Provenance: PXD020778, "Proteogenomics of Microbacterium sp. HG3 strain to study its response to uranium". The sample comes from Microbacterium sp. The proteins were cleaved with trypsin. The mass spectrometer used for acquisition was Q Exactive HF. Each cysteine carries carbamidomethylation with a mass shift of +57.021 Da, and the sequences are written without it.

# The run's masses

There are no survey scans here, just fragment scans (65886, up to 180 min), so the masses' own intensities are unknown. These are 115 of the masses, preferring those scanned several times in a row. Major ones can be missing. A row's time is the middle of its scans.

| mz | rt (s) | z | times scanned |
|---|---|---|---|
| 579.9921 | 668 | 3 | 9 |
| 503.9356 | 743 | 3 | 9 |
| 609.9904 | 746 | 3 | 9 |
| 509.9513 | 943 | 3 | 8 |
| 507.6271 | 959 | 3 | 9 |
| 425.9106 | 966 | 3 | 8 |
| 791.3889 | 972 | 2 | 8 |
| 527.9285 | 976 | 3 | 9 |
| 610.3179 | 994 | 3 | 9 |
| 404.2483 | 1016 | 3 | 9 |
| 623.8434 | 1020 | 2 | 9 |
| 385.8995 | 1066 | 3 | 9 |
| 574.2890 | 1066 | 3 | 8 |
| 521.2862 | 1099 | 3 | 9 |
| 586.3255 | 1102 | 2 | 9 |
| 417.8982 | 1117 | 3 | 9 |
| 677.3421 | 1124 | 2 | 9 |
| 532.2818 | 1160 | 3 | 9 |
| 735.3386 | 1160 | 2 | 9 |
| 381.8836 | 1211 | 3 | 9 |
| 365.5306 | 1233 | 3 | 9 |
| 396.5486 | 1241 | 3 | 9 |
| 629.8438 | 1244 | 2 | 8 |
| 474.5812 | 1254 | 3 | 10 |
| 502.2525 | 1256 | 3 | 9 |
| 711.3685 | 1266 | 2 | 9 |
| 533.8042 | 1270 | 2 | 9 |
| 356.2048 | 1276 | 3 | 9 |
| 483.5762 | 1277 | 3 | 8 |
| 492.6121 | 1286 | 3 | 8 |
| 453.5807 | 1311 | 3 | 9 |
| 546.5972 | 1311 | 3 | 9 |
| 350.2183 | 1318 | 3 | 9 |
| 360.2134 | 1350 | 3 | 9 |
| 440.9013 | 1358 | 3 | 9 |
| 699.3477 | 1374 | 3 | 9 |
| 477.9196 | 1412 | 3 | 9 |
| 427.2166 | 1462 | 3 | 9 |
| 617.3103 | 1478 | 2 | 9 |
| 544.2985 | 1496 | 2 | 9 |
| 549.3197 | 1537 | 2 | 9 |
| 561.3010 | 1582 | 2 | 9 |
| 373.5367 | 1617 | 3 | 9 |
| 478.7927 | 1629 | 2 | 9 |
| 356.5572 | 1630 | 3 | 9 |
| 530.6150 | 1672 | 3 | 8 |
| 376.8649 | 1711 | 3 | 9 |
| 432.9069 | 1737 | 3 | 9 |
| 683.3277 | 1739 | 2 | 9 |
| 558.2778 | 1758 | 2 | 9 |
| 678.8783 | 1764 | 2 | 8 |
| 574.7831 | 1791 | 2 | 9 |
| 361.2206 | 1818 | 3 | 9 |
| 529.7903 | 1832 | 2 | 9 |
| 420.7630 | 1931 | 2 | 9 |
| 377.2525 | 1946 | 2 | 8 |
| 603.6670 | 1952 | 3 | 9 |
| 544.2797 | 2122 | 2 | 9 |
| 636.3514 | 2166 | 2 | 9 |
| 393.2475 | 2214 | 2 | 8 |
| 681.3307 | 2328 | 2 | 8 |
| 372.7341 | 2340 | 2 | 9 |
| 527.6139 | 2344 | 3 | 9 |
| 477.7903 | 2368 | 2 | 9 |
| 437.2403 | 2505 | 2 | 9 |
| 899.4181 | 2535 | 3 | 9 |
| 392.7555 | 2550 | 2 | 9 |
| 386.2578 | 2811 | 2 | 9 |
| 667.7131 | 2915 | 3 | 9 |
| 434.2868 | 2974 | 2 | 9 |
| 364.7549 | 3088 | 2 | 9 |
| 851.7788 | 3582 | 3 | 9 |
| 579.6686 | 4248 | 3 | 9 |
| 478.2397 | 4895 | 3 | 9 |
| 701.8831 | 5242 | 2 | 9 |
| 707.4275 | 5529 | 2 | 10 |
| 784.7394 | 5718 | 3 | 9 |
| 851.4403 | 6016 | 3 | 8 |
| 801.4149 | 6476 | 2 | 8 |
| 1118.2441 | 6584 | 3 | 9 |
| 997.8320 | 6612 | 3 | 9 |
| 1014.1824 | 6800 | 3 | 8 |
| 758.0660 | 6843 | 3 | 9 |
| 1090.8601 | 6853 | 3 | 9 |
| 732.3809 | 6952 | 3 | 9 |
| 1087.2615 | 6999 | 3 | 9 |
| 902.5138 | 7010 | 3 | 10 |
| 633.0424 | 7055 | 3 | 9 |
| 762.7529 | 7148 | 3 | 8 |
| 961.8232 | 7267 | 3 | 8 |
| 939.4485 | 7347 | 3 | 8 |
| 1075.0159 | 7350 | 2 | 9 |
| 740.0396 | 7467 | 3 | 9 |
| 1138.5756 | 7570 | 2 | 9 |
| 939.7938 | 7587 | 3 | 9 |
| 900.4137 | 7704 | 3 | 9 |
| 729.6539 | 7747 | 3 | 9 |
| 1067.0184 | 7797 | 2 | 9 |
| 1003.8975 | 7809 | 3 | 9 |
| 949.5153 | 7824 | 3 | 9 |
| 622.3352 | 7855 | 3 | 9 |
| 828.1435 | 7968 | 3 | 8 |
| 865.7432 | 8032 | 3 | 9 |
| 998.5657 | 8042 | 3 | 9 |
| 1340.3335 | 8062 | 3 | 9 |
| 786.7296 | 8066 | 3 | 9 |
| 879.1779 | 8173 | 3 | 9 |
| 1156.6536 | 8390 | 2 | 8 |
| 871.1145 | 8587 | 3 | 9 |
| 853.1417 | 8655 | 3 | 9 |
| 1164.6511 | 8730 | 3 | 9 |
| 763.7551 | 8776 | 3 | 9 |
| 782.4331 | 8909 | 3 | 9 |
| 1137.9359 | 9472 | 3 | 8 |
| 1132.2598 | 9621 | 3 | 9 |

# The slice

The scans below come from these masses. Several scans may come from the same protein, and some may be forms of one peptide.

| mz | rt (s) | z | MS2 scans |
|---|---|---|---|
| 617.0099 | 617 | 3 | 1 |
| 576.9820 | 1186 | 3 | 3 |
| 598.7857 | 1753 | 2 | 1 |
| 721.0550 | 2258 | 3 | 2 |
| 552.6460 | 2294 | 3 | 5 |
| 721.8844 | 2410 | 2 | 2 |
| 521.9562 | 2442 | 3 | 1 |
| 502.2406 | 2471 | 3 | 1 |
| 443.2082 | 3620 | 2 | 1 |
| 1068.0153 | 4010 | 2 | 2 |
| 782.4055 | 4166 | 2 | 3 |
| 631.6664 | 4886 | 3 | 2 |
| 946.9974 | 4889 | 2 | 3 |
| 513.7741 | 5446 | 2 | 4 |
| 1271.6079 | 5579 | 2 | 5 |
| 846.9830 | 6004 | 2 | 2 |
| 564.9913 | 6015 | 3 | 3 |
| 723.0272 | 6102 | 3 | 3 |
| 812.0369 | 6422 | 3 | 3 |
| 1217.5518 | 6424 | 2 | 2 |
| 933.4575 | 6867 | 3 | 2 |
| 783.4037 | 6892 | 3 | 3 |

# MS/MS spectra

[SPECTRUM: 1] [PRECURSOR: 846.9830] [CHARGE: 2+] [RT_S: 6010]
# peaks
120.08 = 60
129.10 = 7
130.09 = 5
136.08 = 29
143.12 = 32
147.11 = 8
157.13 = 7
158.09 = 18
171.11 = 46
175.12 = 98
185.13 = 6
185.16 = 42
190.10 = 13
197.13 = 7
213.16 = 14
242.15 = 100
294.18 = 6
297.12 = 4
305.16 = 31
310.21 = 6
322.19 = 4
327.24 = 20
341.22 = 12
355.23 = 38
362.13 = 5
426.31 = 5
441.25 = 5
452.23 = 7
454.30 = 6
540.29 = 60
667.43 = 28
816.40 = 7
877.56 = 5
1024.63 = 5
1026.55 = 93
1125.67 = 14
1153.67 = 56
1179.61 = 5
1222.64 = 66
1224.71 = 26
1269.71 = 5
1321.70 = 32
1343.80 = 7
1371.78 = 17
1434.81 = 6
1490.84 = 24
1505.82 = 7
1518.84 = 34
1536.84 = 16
Explained peaks: y1 +R = 175.12, y2 +F = 322.19, y4 +AF = 540.29, y6 +FE = 816.40, y8 +PL = 1026.55, b2 +GI = 171.11, b3 +A = 242.15, b4 +L = 355.23, b5 +V = 454.30, b7 +GR = 667.43, b9 +PL = 877.56, b10 +F = 1024.63, b11 +E = 1153.67, b12 +A = 1224.71, b13 +F = 1371.78, b14 +F = 1518.84, y1-NH3 = 158.09, y2-NH3 = 305.16, y3-NH3 = 452.23, y10-NH3 = 1222.64, y11-NH3 = 1321.70, y12-NH3 = 1434.81, y13-NH3 = 1505.82, a2 = 143.12, a4 = 327.24, a5 = 426.31, a11 = 1125.67, int(IA-CO) = 157.13, int(IA) = 185.13, int(LV-CO) = 185.16, int(LV) = 213.16, int(ALVG) = 341.22, immonium F = 120.08
Candidates, best first:
1. GIALVGRPLFEAFFR - confident, 99%
Protein: UDP-galactopyranose mutase (MLI01_16910, A0A4Y4B591, Microbacterium maritypicum)

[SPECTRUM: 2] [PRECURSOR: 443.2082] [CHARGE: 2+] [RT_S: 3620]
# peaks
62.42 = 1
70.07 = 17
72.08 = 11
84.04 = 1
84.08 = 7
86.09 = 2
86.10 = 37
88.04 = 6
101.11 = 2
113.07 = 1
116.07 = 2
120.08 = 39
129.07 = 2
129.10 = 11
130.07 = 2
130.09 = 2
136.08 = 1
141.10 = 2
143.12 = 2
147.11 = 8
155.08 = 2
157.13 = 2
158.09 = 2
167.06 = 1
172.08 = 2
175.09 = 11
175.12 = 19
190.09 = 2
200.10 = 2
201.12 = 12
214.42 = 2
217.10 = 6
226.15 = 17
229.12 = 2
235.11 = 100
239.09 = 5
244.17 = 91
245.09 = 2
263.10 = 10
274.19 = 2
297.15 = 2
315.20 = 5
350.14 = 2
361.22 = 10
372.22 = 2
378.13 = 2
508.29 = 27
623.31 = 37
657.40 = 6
Explained peaks: y1 +R = 175.12, y2 +V = 274.19, y3 +S = 361.22, y4 +F = 508.29, y5 +D = 623.31, b2 +DF = 263.10, b3 +D = 378.13, y1-NH3 = 158.09, b2-H2O = 245.09, a1 = 88.04, a2 = 235.11, a3 = 350.14, immonium V = 72.08, immonium F = 120.08
Candidates, best first:
1. DFDFSVR - confident, 99%
Protein: DUF1852 domain-containing protein (MLI01_28120, A0A4Y4BCZ3, Microbacterium maritypicum)

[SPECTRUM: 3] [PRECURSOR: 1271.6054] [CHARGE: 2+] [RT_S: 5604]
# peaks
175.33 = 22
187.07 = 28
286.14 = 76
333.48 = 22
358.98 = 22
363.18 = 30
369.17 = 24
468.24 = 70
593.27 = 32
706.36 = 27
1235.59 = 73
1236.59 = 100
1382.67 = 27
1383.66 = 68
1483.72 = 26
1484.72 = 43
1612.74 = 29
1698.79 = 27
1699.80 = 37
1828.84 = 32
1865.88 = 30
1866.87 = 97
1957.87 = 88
Explained peaks: no assignments
Candidates, best first: no peptide assigned

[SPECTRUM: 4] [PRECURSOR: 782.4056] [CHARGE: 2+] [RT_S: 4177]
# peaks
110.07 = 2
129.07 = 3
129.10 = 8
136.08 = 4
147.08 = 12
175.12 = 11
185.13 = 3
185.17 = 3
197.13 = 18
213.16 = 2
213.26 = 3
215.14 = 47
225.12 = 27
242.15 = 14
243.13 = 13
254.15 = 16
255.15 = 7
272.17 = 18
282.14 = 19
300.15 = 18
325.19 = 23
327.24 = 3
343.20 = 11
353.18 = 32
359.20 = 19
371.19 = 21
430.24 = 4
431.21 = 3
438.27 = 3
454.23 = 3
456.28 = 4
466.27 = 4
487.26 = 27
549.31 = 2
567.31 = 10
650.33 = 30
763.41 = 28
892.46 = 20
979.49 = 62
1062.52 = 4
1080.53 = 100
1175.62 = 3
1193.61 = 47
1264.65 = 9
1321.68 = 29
Explained peaks: y1 +R = 175.12, y2 +P = 272.17, y3 +S = 359.20, y4 +A = 430.24, y5 +G = 487.26, y6 +Y = 650.33, y7 +L = 763.41, y8 +E = 892.46, y9 +S = 979.49, y10 +T = 1080.53, y11 +L = 1193.61, y12 +A = 1264.65, y13 +G = 1321.68, b2 +EL = 243.13, b3 +G = 300.15, b4 +A = 371.19, y2-NH3 = 255.15, y10-H2O = 1062.52, y11-H2O = 1175.62, b2-H2O = 225.12, b3-H2O = 282.14, b4-H2O = 353.18, b5-H2O = 466.27, b6-H2O = 567.31, a2 = 215.14, a4 = 343.20, int(GA) = 129.07, int(AL) = 185.13, int(LGA) = 242.15, int(LTSE) = 431.21, immonium Y = 136.08
Candidates, best first:
1. ELGALTSELYGASPR - confident, 99%
Protein: non-specific serine/threonine protein kinase (MLI01_01260, A0A4Y4B0H0, Microbacterium maritypicum)

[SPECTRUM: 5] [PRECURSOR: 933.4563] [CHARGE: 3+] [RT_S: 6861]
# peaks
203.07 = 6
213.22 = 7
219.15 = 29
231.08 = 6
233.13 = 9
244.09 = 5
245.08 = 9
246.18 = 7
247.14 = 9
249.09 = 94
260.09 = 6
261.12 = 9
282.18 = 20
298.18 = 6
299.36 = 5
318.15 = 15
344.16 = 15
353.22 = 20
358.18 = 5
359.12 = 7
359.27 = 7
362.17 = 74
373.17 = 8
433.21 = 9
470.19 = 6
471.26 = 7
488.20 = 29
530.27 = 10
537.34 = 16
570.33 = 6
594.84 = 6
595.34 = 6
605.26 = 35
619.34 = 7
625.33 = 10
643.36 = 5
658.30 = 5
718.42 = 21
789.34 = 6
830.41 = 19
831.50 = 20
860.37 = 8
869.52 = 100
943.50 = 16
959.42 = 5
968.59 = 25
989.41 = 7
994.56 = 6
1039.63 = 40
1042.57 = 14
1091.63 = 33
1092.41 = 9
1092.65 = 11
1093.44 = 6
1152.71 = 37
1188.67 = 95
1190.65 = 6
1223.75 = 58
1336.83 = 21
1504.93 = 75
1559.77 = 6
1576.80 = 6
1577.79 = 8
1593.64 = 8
Explained peaks: y2 +VK = 246.18, y3 +L = 359.27, y5 +ME = 619.34, y6 +V = 718.42, y7 +I = 831.50, y8 +Y = 994.56, y9 +P = 1091.63, y10 +P = 1188.67, y10++ = 594.84, y14 = 1576.80, b2 +VF = 247.14, b3 +D = 362.17, b4 +A = 433.21, b6 +GD = 605.26, b8 +PS = 789.34, y14-NH3 = 1559.77, b3-H2O = 344.16, b10-H2O = 959.42, a2 = 219.15, int(DAG) = 244.09, int(GSD) = 260.09, int(PPY) = 358.18, int(DAGD) = 359.12, int(PSTS) = 373.17, int(PPYI) = 471.26, int(PPYIV) = 570.33, y10++ isotope = 595.34, y14 isotope = 1577.79
Candidates, best first:
1. VFDAGDPSTSEIGSDEPPYIVMELVK with an M+3 precursor - confident, 99%
Protein: non-specific serine/threonine protein kinase (MLI01_01260, A0A4Y4B0H0, Microbacterium maritypicum)

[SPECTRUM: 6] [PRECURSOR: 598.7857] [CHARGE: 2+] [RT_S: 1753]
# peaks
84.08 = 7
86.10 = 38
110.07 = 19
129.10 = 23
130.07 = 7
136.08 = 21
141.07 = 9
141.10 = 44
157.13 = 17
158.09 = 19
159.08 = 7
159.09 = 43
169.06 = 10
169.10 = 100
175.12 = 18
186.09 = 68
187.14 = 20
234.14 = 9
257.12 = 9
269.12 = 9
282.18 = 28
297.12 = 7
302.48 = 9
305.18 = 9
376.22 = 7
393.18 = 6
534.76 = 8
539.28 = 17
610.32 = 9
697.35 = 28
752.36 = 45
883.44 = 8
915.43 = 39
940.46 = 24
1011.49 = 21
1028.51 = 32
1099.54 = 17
Explained peaks: y2 +SK = 234.14, y3 +A = 305.18, y4 +A = 376.22, y5 +Y = 539.28, y6 +A = 610.32, y7 +S = 697.35, y8 +W = 883.44, y9 +G = 940.46, y10 +A = 1011.49, b2 +AN = 186.09, b3 +A = 257.12, y1-H2O = 129.10, b2-NH3 = 169.06, b4-NH3 = 297.12, a2 = 158.09, int(SAYA) = 393.18, immonium K-NH3 = 84.08, immonium Y = 136.08, immonium W = 159.09
Candidates, best first:
1. ANAGWSAYAASK - probable, 90%
Protein: Short chain dehydrogenase (MLI01_09580, A0A4Y4B860, Microbacterium maritypicum)

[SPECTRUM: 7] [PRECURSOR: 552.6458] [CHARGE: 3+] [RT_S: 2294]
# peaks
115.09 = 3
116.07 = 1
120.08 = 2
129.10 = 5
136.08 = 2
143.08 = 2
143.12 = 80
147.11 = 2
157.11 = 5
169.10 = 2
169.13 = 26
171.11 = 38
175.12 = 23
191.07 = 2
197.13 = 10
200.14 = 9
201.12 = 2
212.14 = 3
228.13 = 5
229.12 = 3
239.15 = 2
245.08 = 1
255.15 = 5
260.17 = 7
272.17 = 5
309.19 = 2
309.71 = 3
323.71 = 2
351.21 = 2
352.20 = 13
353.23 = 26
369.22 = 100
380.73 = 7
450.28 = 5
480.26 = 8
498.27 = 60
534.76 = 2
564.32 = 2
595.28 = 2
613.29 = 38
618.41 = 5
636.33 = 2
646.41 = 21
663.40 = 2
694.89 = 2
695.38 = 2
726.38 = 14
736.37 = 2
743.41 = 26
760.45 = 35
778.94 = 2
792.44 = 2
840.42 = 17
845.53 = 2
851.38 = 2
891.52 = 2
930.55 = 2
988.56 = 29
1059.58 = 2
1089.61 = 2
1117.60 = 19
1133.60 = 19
Explained peaks: y1 +R = 175.12, y2 +P = 272.17, y3 +P = 369.22, y4 +E = 498.27, y5 +D = 613.29, y6 +L = 726.38, y7 +N = 840.42, y10 +PPV = 1133.60, y13++ +PVR = 743.41, y14++ +A = 778.94, b2 +VA = 171.11, b9 = 930.55, y1-H2O = 157.11, y2-NH3 = 255.15, y3-H2O = 351.21, y3-NH3 = 352.20, y4-H2O = 480.26, y5-H2O = 595.28, a2 = 143.12, int(AP) = 169.10, int(PV-CO) = 169.13, int(PV) = 197.13, int(NL-CO) = 200.14, int(LD-CO) = 201.12, int(NL) = 228.13, int(LD) = 229.12, int(DE) = 245.08, int(PVR) = 353.23, int(PVRP) = 450.28, int(PPVNLD) = 636.33, int(PVRPPV) = 646.41
Candidates, best first:
1. VAPVRPPVNLDEPPR - confident, 99%
Protein: General stress protein 17M-like domain-containing protein (PWF71_10960, A0AAJ5SK05, Microbacterium maritypicum)

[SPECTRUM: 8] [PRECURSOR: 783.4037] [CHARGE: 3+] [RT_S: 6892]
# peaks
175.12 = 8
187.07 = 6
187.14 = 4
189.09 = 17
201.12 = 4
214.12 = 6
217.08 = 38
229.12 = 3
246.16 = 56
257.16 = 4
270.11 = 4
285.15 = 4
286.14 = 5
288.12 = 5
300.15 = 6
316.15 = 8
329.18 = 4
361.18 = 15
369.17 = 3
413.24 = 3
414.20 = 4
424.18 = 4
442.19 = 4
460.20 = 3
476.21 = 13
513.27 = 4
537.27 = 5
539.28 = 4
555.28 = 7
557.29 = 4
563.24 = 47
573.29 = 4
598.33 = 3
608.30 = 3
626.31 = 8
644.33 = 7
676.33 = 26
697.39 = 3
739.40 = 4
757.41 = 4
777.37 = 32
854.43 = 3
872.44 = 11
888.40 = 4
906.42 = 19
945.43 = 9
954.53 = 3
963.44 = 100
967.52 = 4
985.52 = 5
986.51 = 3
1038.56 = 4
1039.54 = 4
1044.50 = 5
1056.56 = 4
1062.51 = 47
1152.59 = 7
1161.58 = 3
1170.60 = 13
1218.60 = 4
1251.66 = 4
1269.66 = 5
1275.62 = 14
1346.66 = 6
Explained peaks: no assignments
Candidates, best first: unknown

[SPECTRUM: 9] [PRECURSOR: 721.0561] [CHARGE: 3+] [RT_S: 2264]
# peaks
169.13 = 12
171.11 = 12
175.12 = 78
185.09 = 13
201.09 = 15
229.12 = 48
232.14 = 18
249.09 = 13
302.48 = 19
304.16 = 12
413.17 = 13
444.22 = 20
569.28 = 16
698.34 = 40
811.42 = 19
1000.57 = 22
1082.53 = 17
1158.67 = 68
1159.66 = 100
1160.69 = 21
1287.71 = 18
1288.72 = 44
Explained peaks: y1 +R = 175.12, y2 +E = 304.16, b2 +VA = 171.11, b11 = 1158.67, b12 +E = 1287.71
Candidates, best first:
1. VAPVRPPVNLDEPPRYGER - probable, 90%
Protein: General stress protein 17M-like domain-containing protein (PWF71_10960, A0AAJ5SK05, Microbacterium maritypicum)

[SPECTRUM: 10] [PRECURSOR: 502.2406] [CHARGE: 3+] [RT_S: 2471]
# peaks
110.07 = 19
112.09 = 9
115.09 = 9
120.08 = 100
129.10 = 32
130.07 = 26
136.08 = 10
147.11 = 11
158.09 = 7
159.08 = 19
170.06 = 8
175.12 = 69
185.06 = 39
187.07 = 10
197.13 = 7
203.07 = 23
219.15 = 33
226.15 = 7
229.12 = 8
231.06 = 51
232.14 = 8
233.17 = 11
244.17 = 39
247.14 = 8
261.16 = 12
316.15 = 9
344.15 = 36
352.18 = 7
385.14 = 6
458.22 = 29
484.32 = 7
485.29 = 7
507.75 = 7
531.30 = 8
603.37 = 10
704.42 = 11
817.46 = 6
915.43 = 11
Explained peaks: y1 +R = 175.12, y4 +EAR = 531.30, y6++ +GD = 352.18, y8 +PD = 915.43, y8++ = 458.22, y9++ +V = 507.75, b2 +DD = 231.06, b3 +L = 344.15, y1-NH3 = 158.09, a2 = 203.07, a3 = 316.15, int(VP) = 197.13, int(FV-CO) = 219.15, int(DL) = 229.12, int(LF-CO) = 233.17, int(FV) = 247.14, int(LF) = 261.16, immonium R-NH3 = 112.09, immonium F = 120.08
Candidates, best first:
1. DDLFVPDGDEARR - confident, 99%

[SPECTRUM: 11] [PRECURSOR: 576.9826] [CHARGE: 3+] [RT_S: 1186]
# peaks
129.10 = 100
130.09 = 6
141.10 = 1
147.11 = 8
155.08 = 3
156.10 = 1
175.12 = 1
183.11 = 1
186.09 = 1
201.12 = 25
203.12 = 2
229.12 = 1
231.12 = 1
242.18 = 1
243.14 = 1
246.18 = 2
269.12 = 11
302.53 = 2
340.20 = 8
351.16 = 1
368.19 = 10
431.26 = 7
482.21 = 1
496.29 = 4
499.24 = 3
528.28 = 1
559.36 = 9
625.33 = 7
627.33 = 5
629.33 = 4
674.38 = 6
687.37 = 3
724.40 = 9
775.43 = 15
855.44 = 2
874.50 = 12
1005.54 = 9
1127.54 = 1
Explained peaks: y1 +K = 147.11, y2 +V = 246.18, y4 +GQ = 431.26, y5 +K = 559.36, y6 +D = 674.38, y7 +T = 775.43, y8 +V = 874.50, y9 +M = 1005.54, b2 +DI = 229.12, b6 = 625.33, b7 +V = 724.40, b8 +M = 855.44, b10++ +VT = 528.28, y1-H2O = 129.10, y1-NH3 = 130.09, y12-H2O++ = 629.33, a2 = 201.12, int(PG) = 155.08, int(GQ) = 186.09, int(VM-CO) = 203.12, int(VM) = 231.12, int(IK) = 242.18, int(PGN) = 269.12, int(PGNV) = 368.19, int(PGNVM) = 499.24
Candidates, best first:
1. DIKPGNVMVTDKGQVK - confident, 99%
Protein: non-specific serine/threonine protein kinase (MLI01_01260, A0A4Y4B0H0, Microbacterium maritypicum)

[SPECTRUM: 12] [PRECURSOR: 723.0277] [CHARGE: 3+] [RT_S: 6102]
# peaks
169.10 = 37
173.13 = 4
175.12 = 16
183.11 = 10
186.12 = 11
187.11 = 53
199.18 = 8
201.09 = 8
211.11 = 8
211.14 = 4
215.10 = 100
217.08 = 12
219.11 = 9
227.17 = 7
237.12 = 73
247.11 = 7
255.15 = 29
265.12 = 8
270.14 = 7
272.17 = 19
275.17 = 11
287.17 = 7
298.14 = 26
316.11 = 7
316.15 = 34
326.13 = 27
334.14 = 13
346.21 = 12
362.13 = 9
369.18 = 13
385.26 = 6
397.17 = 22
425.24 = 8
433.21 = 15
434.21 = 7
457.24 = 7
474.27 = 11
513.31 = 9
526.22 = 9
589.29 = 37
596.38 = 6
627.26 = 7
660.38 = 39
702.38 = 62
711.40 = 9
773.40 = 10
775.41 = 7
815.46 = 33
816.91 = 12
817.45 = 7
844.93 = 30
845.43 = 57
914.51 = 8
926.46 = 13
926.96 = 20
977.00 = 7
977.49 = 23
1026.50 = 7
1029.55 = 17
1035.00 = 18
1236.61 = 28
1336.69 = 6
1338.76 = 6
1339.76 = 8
Explained peaks: y1 +R = 175.12, y2 +P = 272.17, y3 +L = 385.26, y5 +GA = 513.31, y6 +F = 660.38, y7 +D = 775.41, y15++ = 844.93, y16++ +Y = 926.46, y17++ +T = 977.00, b2 +VD = 215.10, b3 +T = 316.15, y2-NH3 = 255.15, b3-H2O = 298.14, a2 = 187.11, y15++ isotope = 845.43, y16++ isotope = 926.96
Candidates, best first:
1. VDTYGSLEELERDFGALPR - confident, 99%

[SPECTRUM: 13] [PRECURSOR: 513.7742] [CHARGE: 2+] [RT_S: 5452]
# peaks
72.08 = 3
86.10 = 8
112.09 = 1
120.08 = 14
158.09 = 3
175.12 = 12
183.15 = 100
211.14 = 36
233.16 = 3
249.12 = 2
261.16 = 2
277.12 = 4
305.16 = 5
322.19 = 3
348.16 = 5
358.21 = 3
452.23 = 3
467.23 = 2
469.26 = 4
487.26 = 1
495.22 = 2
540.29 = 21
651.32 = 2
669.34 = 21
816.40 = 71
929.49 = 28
Compared with scan 1, the neutral mass is about 666.42 Da lighter. The peaks in common include scan 1's y1, y2, y4 and y6. Moved by the same mass: scan 1's b9 to 211.14 (b2 here), b10 to 358.21 (b3 here), b11 to 487.26 (b4 here).
Explained peaks: y1 +R = 175.12, y2 +F = 322.19, y3 +F = 469.26, y4 +A = 540.29, y5 +E = 669.34, y6 +F = 816.40, y7 +L = 929.49, b2 +PL = 211.14, b3 +F = 358.21, b4 +E = 487.26, y1-NH3 = 158.09, y2-NH3 = 305.16, y3-NH3 = 452.23, y5-H2O = 651.32, a2 = 183.15, int(LF-CO) = 233.16, int(FE-CO) = 249.12, int(LF) = 261.16, int(FE) = 277.12, int(FEA) = 348.16, immonium L/I = 86.10, immonium R-NH3 = 112.09, immonium F = 120.08
Candidates, best first:
1. PLFEAFFR - confident, 99%
Protein: UDP-galactopyranose mutase (MLI01_16910, A0A4Y4B591, Microbacterium maritypicum)

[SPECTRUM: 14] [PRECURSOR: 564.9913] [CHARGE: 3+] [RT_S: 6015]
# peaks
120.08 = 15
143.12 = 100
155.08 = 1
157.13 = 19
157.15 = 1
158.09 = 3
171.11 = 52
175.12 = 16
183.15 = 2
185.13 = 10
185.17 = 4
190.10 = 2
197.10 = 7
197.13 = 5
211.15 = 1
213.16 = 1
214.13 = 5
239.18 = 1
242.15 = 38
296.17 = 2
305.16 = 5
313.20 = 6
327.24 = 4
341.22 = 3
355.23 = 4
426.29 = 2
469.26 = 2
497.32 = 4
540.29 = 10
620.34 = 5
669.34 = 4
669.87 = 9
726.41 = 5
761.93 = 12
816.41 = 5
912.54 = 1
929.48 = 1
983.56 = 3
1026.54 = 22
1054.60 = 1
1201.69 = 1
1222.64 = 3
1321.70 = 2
The same neutral mass as scan 1, in a different charge state and at about the same time. Shared peaks include scan 1's b2, b3, b4, y1, y4, y6 and y8.
Explained peaks: y1 +R = 175.12, y3 +FF = 469.26, y4 +A = 540.29, y5 +E = 669.34, y6 +F = 816.41, y7 +L = 929.48, y8 +P = 1026.54, y10++ +GR = 620.34, y11++ +V = 669.87, y12++ +L = 726.41, y13++ +A = 761.93, b2 +GI = 171.11, b3 +A = 242.15, b4 +L = 355.23, y1-NH3 = 158.09, y2-NH3 = 305.16, y10-NH3 = 1222.64, y11-NH3 = 1321.70, a2 = 143.12, a4 = 327.24, int(IA-CO) = 157.13, int(PL-CO) = 183.15, int(IA) = 185.13, int(LV-CO) = 185.17, int(PL) = 211.15, int(LV) = 213.16, int(GR) = 214.13, int(VGR) = 313.20, int(ALVG) = 341.22, immonium F = 120.08
Candidates, best first:
1. GIALVGRPLFEAFFR - confident, 99%
Protein: UDP-galactopyranose mutase (MLI01_16910, A0A4Y4B591, Microbacterium maritypicum)

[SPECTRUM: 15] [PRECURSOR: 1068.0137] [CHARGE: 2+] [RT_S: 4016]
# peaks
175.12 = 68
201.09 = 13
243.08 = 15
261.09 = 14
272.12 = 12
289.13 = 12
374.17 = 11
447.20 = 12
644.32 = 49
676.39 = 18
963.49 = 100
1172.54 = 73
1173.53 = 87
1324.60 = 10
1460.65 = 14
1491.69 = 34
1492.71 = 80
Explained peaks: y1 +R = 175.12, y6 = 676.39, y9 +TGE = 963.49, b2 +[+42.0106]-SM = 261.09, b3 +L = 374.17, b5 +NR = 644.32, b11 = 1172.54, y2-NH3 = 289.13, y4-NH3 = 447.20, b2-H2O = 243.08, b11 isotope = 1173.53
Candidates, best first:
1. [+42.0106]-SMLNRPASGTDTGEIVASMR - probable, 90%
Protein: General stress protein 17M-like domain-containing protein (PWF71_10960, A0AAJ5SK05, Microbacterium maritypicum)

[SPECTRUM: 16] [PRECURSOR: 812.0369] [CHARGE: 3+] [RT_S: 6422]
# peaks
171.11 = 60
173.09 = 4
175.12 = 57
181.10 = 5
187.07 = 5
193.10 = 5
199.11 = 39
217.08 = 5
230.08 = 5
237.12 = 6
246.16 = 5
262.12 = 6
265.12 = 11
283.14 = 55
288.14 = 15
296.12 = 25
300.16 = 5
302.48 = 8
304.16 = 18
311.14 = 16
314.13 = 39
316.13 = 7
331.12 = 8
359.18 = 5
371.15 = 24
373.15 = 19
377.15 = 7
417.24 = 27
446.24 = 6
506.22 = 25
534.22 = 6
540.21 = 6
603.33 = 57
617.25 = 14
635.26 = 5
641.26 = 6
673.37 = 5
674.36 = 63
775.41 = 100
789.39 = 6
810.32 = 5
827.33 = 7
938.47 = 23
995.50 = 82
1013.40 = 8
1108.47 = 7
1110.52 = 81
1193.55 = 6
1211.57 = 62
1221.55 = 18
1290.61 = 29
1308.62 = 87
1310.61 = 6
Explained peaks: y1 +R = 175.12, y2 +E = 304.16, y3 +I = 417.24, y4 +W = 603.33, y5 +A = 674.36, y6 +T = 775.41, y7 +Y = 938.47, y8 +G = 995.50, y9 +D = 1110.52, y10 +T = 1211.57, y11 +P = 1308.62, b2 +YF = 311.14, b4 +ND = 540.21, b5 +T = 641.26, b6 +W = 827.33, b8 +EG = 1013.40, y10-H2O = 1193.55, y11-H2O = 1290.61, b6-NH3 = 810.32, b9-H2O = 1108.47, a2 = 283.14, int(GL) = 171.11, int(TA) = 173.09, int(PT-H2O) = 181.10, int(EG) = 187.07, int(PT) = 199.11, int(DT) = 217.08, int(ND) = 230.08, int(YT-CO) = 237.12, int(FN) = 262.12, int(YT) = 265.12, int(TW) = 288.14, int(PTD-H2O) = 296.12, int(EGL) = 300.16, int(PTD) = 314.13, int(WE) = 316.13, int(NDT) = 331.12, int(PTDG) = 371.15, int(WEG) = 373.15, int(PTDGY) = 534.22, int(PTDGYT) = 635.26
Candidates, best first:
1. YFNDTWEGLPTDGYTAWIER - probable, 85%
2. YFNDTWEGLPTDGYTAWLER - unlikely, 10%
The I/L forms fit the peaks equally well.
Protein: UDP-galactopyranose mutase (MLI01_16910, A0A4Y4B591, Microbacterium maritypicum)

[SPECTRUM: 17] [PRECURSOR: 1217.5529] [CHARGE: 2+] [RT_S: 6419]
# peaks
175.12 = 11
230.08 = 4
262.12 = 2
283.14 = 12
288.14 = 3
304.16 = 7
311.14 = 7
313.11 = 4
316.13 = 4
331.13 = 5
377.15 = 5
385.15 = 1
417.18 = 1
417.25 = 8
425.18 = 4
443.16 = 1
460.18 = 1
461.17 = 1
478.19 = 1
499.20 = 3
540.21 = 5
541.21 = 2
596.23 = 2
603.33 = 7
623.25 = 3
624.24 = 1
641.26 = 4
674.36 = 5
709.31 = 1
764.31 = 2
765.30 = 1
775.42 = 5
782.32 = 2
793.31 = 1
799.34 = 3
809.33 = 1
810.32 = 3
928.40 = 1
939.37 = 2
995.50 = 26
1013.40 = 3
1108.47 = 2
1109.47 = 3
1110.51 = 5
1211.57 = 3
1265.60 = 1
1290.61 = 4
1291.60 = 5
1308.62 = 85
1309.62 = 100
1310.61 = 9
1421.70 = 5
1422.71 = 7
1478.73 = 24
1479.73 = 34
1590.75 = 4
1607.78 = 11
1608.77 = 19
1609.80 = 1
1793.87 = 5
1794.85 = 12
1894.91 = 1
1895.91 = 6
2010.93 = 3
Same neutral mass as scan 16, at another charge and at about the same time. Recurring here: that scan's y3, y4, y5, y6, y8, y9, y10 and y11.
Explained peaks: y1 +R = 175.12, y2 +E = 304.16, y3 +I = 417.25, y4 +W = 603.33, y5 +A = 674.36, y6 +T = 775.42, y8 +GY = 995.50, y9 +D = 1110.51, y10 +T = 1211.57, y11 +P = 1308.62, y12 +L = 1421.70, y13 +G = 1478.73, y14 +E = 1607.78, y15 +W = 1793.87, y16 +T = 1894.91, b2 +YF = 311.14, b3 +N = 425.18, b4 +D = 540.21, b5 +T = 641.26, b8 +WEG = 1013.40, y11-H2O = 1290.61, y11-NH3 = 1291.60, y14-NH3 = 1590.75, b5-H2O = 623.25, b5-NH3 = 624.24, b6-H2O = 809.33, b6-NH3 = 810.32, b9-H2O = 1108.47, b9-NH3 = 1109.47, a2 = 283.14, int(ND) = 230.08, int(FN) = 262.12, int(TW) = 288.14, int(NDT-H2O) = 313.11, int(WE) = 316.13, int(NDT) = 331.13, int(FND) = 377.15, int(FNDT) = 478.19, y11 isotope = 1309.62, y12 isotope = 1422.71, y13 isotope = 1479.73, y14 isotope = 1608.77
Candidates, best first:
1. YFNDTWEGLPTDGYTAWIER - probable, 85%
2. YFNDTWEGLPTDGYTAWLER - unlikely, 10%
The I/L forms fit the peaks equally well.
Protein: UDP-galactopyranose mutase (MLI01_16910, A0A4Y4B591, Microbacterium maritypicum)

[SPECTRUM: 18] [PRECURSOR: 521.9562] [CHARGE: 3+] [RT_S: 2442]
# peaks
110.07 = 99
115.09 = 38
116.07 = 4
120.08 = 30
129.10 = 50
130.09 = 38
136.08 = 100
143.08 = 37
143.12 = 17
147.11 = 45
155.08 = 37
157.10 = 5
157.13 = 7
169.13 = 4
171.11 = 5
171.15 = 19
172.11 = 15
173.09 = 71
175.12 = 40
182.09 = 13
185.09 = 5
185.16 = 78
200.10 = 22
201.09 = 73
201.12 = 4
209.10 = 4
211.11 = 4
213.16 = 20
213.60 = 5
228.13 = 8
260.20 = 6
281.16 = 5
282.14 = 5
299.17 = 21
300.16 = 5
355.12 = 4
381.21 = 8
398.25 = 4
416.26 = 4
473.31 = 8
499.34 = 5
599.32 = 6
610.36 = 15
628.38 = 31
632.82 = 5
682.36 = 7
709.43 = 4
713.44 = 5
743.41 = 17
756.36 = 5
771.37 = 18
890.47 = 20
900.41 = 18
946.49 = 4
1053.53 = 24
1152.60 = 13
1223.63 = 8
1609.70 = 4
Explained peaks: y1 +K = 147.11, y4 +RPV = 499.34, y5 +E = 628.38, y6 +D = 743.41, y7 +F = 890.47, y8 +Y = 1053.53, y9 +V = 1152.60, y10 +A = 1223.63, b2 +IV = 213.16, y1-H2O = 129.10, y1-NH3 = 130.09, y5-H2O = 610.36, a2 = 185.16, int(VQA) = 299.17, immonium F = 120.08, immonium Y = 136.08
Candidates, best first:
1. IVQAVYFDERPVK - confident, 99%

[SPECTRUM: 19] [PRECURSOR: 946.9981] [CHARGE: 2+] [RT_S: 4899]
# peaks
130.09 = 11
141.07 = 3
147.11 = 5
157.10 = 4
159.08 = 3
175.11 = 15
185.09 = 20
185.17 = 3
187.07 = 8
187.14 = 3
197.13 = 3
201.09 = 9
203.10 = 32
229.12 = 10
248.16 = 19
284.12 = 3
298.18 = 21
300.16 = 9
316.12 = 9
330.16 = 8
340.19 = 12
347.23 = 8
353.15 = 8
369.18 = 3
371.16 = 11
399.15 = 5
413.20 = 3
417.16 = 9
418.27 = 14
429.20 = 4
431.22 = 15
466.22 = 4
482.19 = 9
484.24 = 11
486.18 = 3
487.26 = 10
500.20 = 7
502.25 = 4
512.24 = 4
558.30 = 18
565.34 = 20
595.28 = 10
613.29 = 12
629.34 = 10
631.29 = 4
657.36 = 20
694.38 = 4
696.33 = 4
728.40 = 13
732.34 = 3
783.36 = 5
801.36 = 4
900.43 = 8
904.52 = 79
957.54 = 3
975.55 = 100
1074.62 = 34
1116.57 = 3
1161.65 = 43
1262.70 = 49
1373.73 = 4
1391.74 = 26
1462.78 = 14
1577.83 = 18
Explained peaks: y1 +K = 147.11, y2 +T = 248.16, y3 +V = 347.23, y4 +A = 418.27, y5 +F = 565.34, y6 +E = 694.38, y8 +PL = 904.52, y9 +A = 975.55, y10 +V = 1074.62, y11 +S = 1161.65, y12 +T = 1262.70, y13 +E = 1391.74, y14 +A = 1462.78, b2 +TT = 203.10, b4 +ID = 431.22, b5 +A = 502.25, b6 +E = 631.29, b7 +T = 732.34, y1-NH3 = 130.09, y9-H2O = 957.54, y13-H2O = 1373.73, b2-H2O = 185.09, b3-H2O = 298.18, b4-H2O = 413.20, b5-H2O = 484.24, b6-H2O = 613.29, b8-H2O = 801.36, b9-H2O = 900.43, a2 = 175.11, int(DA-CO) = 159.08, int(DA) = 187.07, int(AE) = 201.09, int(ID) = 229.12, int(IDA) = 300.16, int(DAE) = 316.12, int(TID) = 330.16, int(PLE) = 340.19, int(DAET) = 417.16, int(IDAE) = 429.20, int(PLEF) = 487.26, int(PLEFA) = 558.30, int(PLEFAV) = 657.36
Candidates, best first:
1. TTIDAETSVAPLEFAVTK - confident, 99%

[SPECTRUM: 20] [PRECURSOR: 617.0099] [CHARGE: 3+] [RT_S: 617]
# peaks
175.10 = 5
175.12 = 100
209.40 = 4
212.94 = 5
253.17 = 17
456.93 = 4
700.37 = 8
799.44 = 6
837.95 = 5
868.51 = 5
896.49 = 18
Explained peaks: y1 +R = 175.12, y8 = 799.44, y9 +P = 896.49, b17++ = 837.95
Candidates, best first:
1. GARVHAYVVPKAGAAPER - possible, 60%
Protein: Carrier domain-containing protein (MTE01_27460, A0A4Y3QNU7, Microbacterium testaceum), if the peptide is right

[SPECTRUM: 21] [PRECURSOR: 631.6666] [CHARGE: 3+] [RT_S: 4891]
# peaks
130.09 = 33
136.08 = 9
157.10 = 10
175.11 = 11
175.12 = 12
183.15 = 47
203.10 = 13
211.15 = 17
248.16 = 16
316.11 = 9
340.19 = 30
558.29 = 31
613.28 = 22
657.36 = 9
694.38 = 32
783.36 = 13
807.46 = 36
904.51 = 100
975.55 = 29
The same neutral mass as scan 19, at another charge and at about the same time. The peaks in common include scan 19's b2, y2, y6, y8 and y9.
Explained peaks: y2 +TK = 248.16, y6 = 694.38, y7 +L = 807.46, y8 +P = 904.51, y9 +A = 975.55, b2 +TT = 203.10, y1-NH3 = 130.09, b6-H2O = 613.28, a2 = 175.11, int(PL-CO) = 183.15, int(PL) = 211.15, int(DAE) = 316.11, int(PLE) = 340.19, int(PLEFA) = 558.29, int(PLEFAV) = 657.36
Candidates, best first:
1. TTIDAETSVAPLEFAVTK - probable, 90%

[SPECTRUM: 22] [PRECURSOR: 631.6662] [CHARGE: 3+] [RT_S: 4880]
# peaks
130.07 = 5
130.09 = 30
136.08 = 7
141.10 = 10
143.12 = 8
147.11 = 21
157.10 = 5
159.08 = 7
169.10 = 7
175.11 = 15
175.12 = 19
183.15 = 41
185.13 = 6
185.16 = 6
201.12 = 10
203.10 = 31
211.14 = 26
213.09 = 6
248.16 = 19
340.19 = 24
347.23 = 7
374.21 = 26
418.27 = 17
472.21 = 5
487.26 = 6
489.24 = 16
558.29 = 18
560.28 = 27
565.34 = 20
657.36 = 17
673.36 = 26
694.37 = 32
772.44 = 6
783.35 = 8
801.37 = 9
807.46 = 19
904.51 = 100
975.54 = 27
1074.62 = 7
Same precursor as scan 21 and at about the same time. The peaks in common include that scan's b2, y2, y6, y7, y8 and y9.
Explained peaks: y1 +K = 147.11, y2 +T = 248.16, y3 +V = 347.23, y4 +A = 418.27, y5 +F = 565.34, y6 +E = 694.37, y7 +L = 807.46, y8 +P = 904.51, y9 +A = 975.54, y10 +V = 1074.62, b2 +TT = 203.10, y1-NH3 = 130.09, y4-NH3++ = 201.12, b8-H2O = 801.37, a2 = 175.11, int(AP-CO) = 141.10, int(AP) = 169.10, int(PL-CO) = 183.15, int(PL) = 211.14, int(PLE) = 340.19, int(PLEF) = 487.26, int(PLEFA) = 558.29, int(PLEFAV) = 657.36
Candidates, best first:
1. TTIDAETSVAPLEFAVTK - confident, 99%

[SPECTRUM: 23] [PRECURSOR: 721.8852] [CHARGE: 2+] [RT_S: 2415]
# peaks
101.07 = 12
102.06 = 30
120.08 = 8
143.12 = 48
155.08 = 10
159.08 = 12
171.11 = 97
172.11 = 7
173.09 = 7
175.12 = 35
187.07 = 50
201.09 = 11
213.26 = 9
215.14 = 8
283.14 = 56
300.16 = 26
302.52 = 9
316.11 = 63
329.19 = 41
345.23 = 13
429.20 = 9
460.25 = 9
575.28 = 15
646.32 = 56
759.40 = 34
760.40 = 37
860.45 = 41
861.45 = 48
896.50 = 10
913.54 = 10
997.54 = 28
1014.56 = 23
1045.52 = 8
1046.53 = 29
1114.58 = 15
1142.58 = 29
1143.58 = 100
Explained peaks: y1 +R = 175.12, y3 +PG = 329.19, y9 = 1014.56, b2 +DA = 187.07, b3 +E = 316.11, b4 +I = 429.20, b10 = 1114.58, y8-NH3 = 896.50, y9-NH3 = 997.54, a2 = 159.08, immonium E = 102.06
Candidates, best first:
1. DAEITDLTVRPGR - confident, 99%
Protein: Short chain dehydrogenase (MLI01_09580, A0A4Y4B860, Microbacterium maritypicum)
Probably co-isolated: VAEPGQTLADDVAR/2 at m/z 721.37, with b2 = 171.11, b3 = 300.16, y3 = 345.23, y4 = 460.25, y5 = 575.28, y6 = 646.32, y7 = 759.40, y8 = 860.45, y11 = 1142.58

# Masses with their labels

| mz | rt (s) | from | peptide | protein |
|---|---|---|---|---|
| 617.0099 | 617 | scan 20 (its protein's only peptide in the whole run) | GARVHAYVVPKAGAAPER (uncertain) | Carrier domain-containing protein (A0A4Y3QNU7), if the peptide is right (rests on one peptide) |
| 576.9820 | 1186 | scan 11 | DIKPGNVMVTDKGQVK | non-specific serine/threonine protein kinase (A0A4Y4B0H0) |
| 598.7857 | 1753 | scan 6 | ANAGWSAYAASK | Short chain dehydrogenase (A0A4Y4B860) |
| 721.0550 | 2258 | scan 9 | VAPVRPPVNLDEPPRYGER | General stress protein 17M-like domain-containing protein (A0AAJ5SK05) |
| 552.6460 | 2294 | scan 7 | VAPVRPPVNLDEPPR | General stress protein 17M-like domain-containing protein (A0AAJ5SK05) |
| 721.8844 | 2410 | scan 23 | DAEITDLTVRPGR | Short chain dehydrogenase (A0A4Y4B860) |
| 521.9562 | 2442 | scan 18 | IVQAVYFDERPVK | - |
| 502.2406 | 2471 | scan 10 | DDLFVPDGDEARR | - |
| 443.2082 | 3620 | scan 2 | DFDFSVR | DUF1852 domain-containing protein (A0A4Y4BCZ3) |
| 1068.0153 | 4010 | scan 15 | [+42.0106]-SMLNRPASGTDTGEIVASMR | General stress protein 17M-like domain-containing protein (A0AAJ5SK05) |
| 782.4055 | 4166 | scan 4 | ELGALTSELYGASPR | non-specific serine/threonine protein kinase (A0A4Y4B0H0) |
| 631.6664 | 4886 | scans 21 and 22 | TTIDAETSVAPLEFAVTK | - |
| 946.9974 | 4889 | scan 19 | TTIDAETSVAPLEFAVTK | - |
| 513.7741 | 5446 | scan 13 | PLFEAFFR | UDP-galactopyranose mutase (A0A4Y4B591) |
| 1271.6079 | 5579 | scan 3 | unknown | - |
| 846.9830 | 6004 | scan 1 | GIALVGRPLFEAFFR | UDP-galactopyranose mutase (A0A4Y4B591) |
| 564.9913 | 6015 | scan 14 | GIALVGRPLFEAFFR | UDP-galactopyranose mutase (A0A4Y4B591) |
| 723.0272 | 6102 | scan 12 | VDTYGSLEELERDFGALPR | - |
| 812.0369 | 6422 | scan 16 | YFNDTWEGLPTDGYTAWIER | UDP-galactopyranose mutase (A0A4Y4B591) |
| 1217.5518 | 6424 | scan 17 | YFNDTWEGLPTDGYTAWIER | UDP-galactopyranose mutase (A0A4Y4B591) |
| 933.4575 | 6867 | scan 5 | VFDAGDPSTSEIGSDEPPYIVMELVK with an M+3 precursor | non-specific serine/threonine protein kinase (A0A4Y4B0H0) |
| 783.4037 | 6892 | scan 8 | unknown | - |

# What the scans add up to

- Scans 1, 13, 14, 16 and 17: 3 peptides of UDP-galactopyranose mutase (MLI01_16910, A0A4Y4B591, Microbacterium maritypicum). These scans cover residues 142-156 and 188-207 of its 383 residues.
- Scans 4, 5 and 11: 3 peptides of non-specific serine/threonine protein kinase (MLI01_01260, A0A4Y4B0H0, Microbacterium maritypicum). These scans cover residues 75-100, 141-156 and 289-303 of its 562 residues.
- Scans 6 and 23: 2 peptides of Short chain dehydrogenase (MLI01_09580, A0A4Y4B860, Microbacterium maritypicum). These scans cover residues 137-148 and 217-229 of its 229 residues.
- Scans 7, 9 and 15: 3 peptides of General stress protein 17M-like domain-containing protein (PWF71_10960, A0AAJ5SK05, Microbacterium maritypicum). These scans cover residues 2-21 and 156-174 of its 241 residues.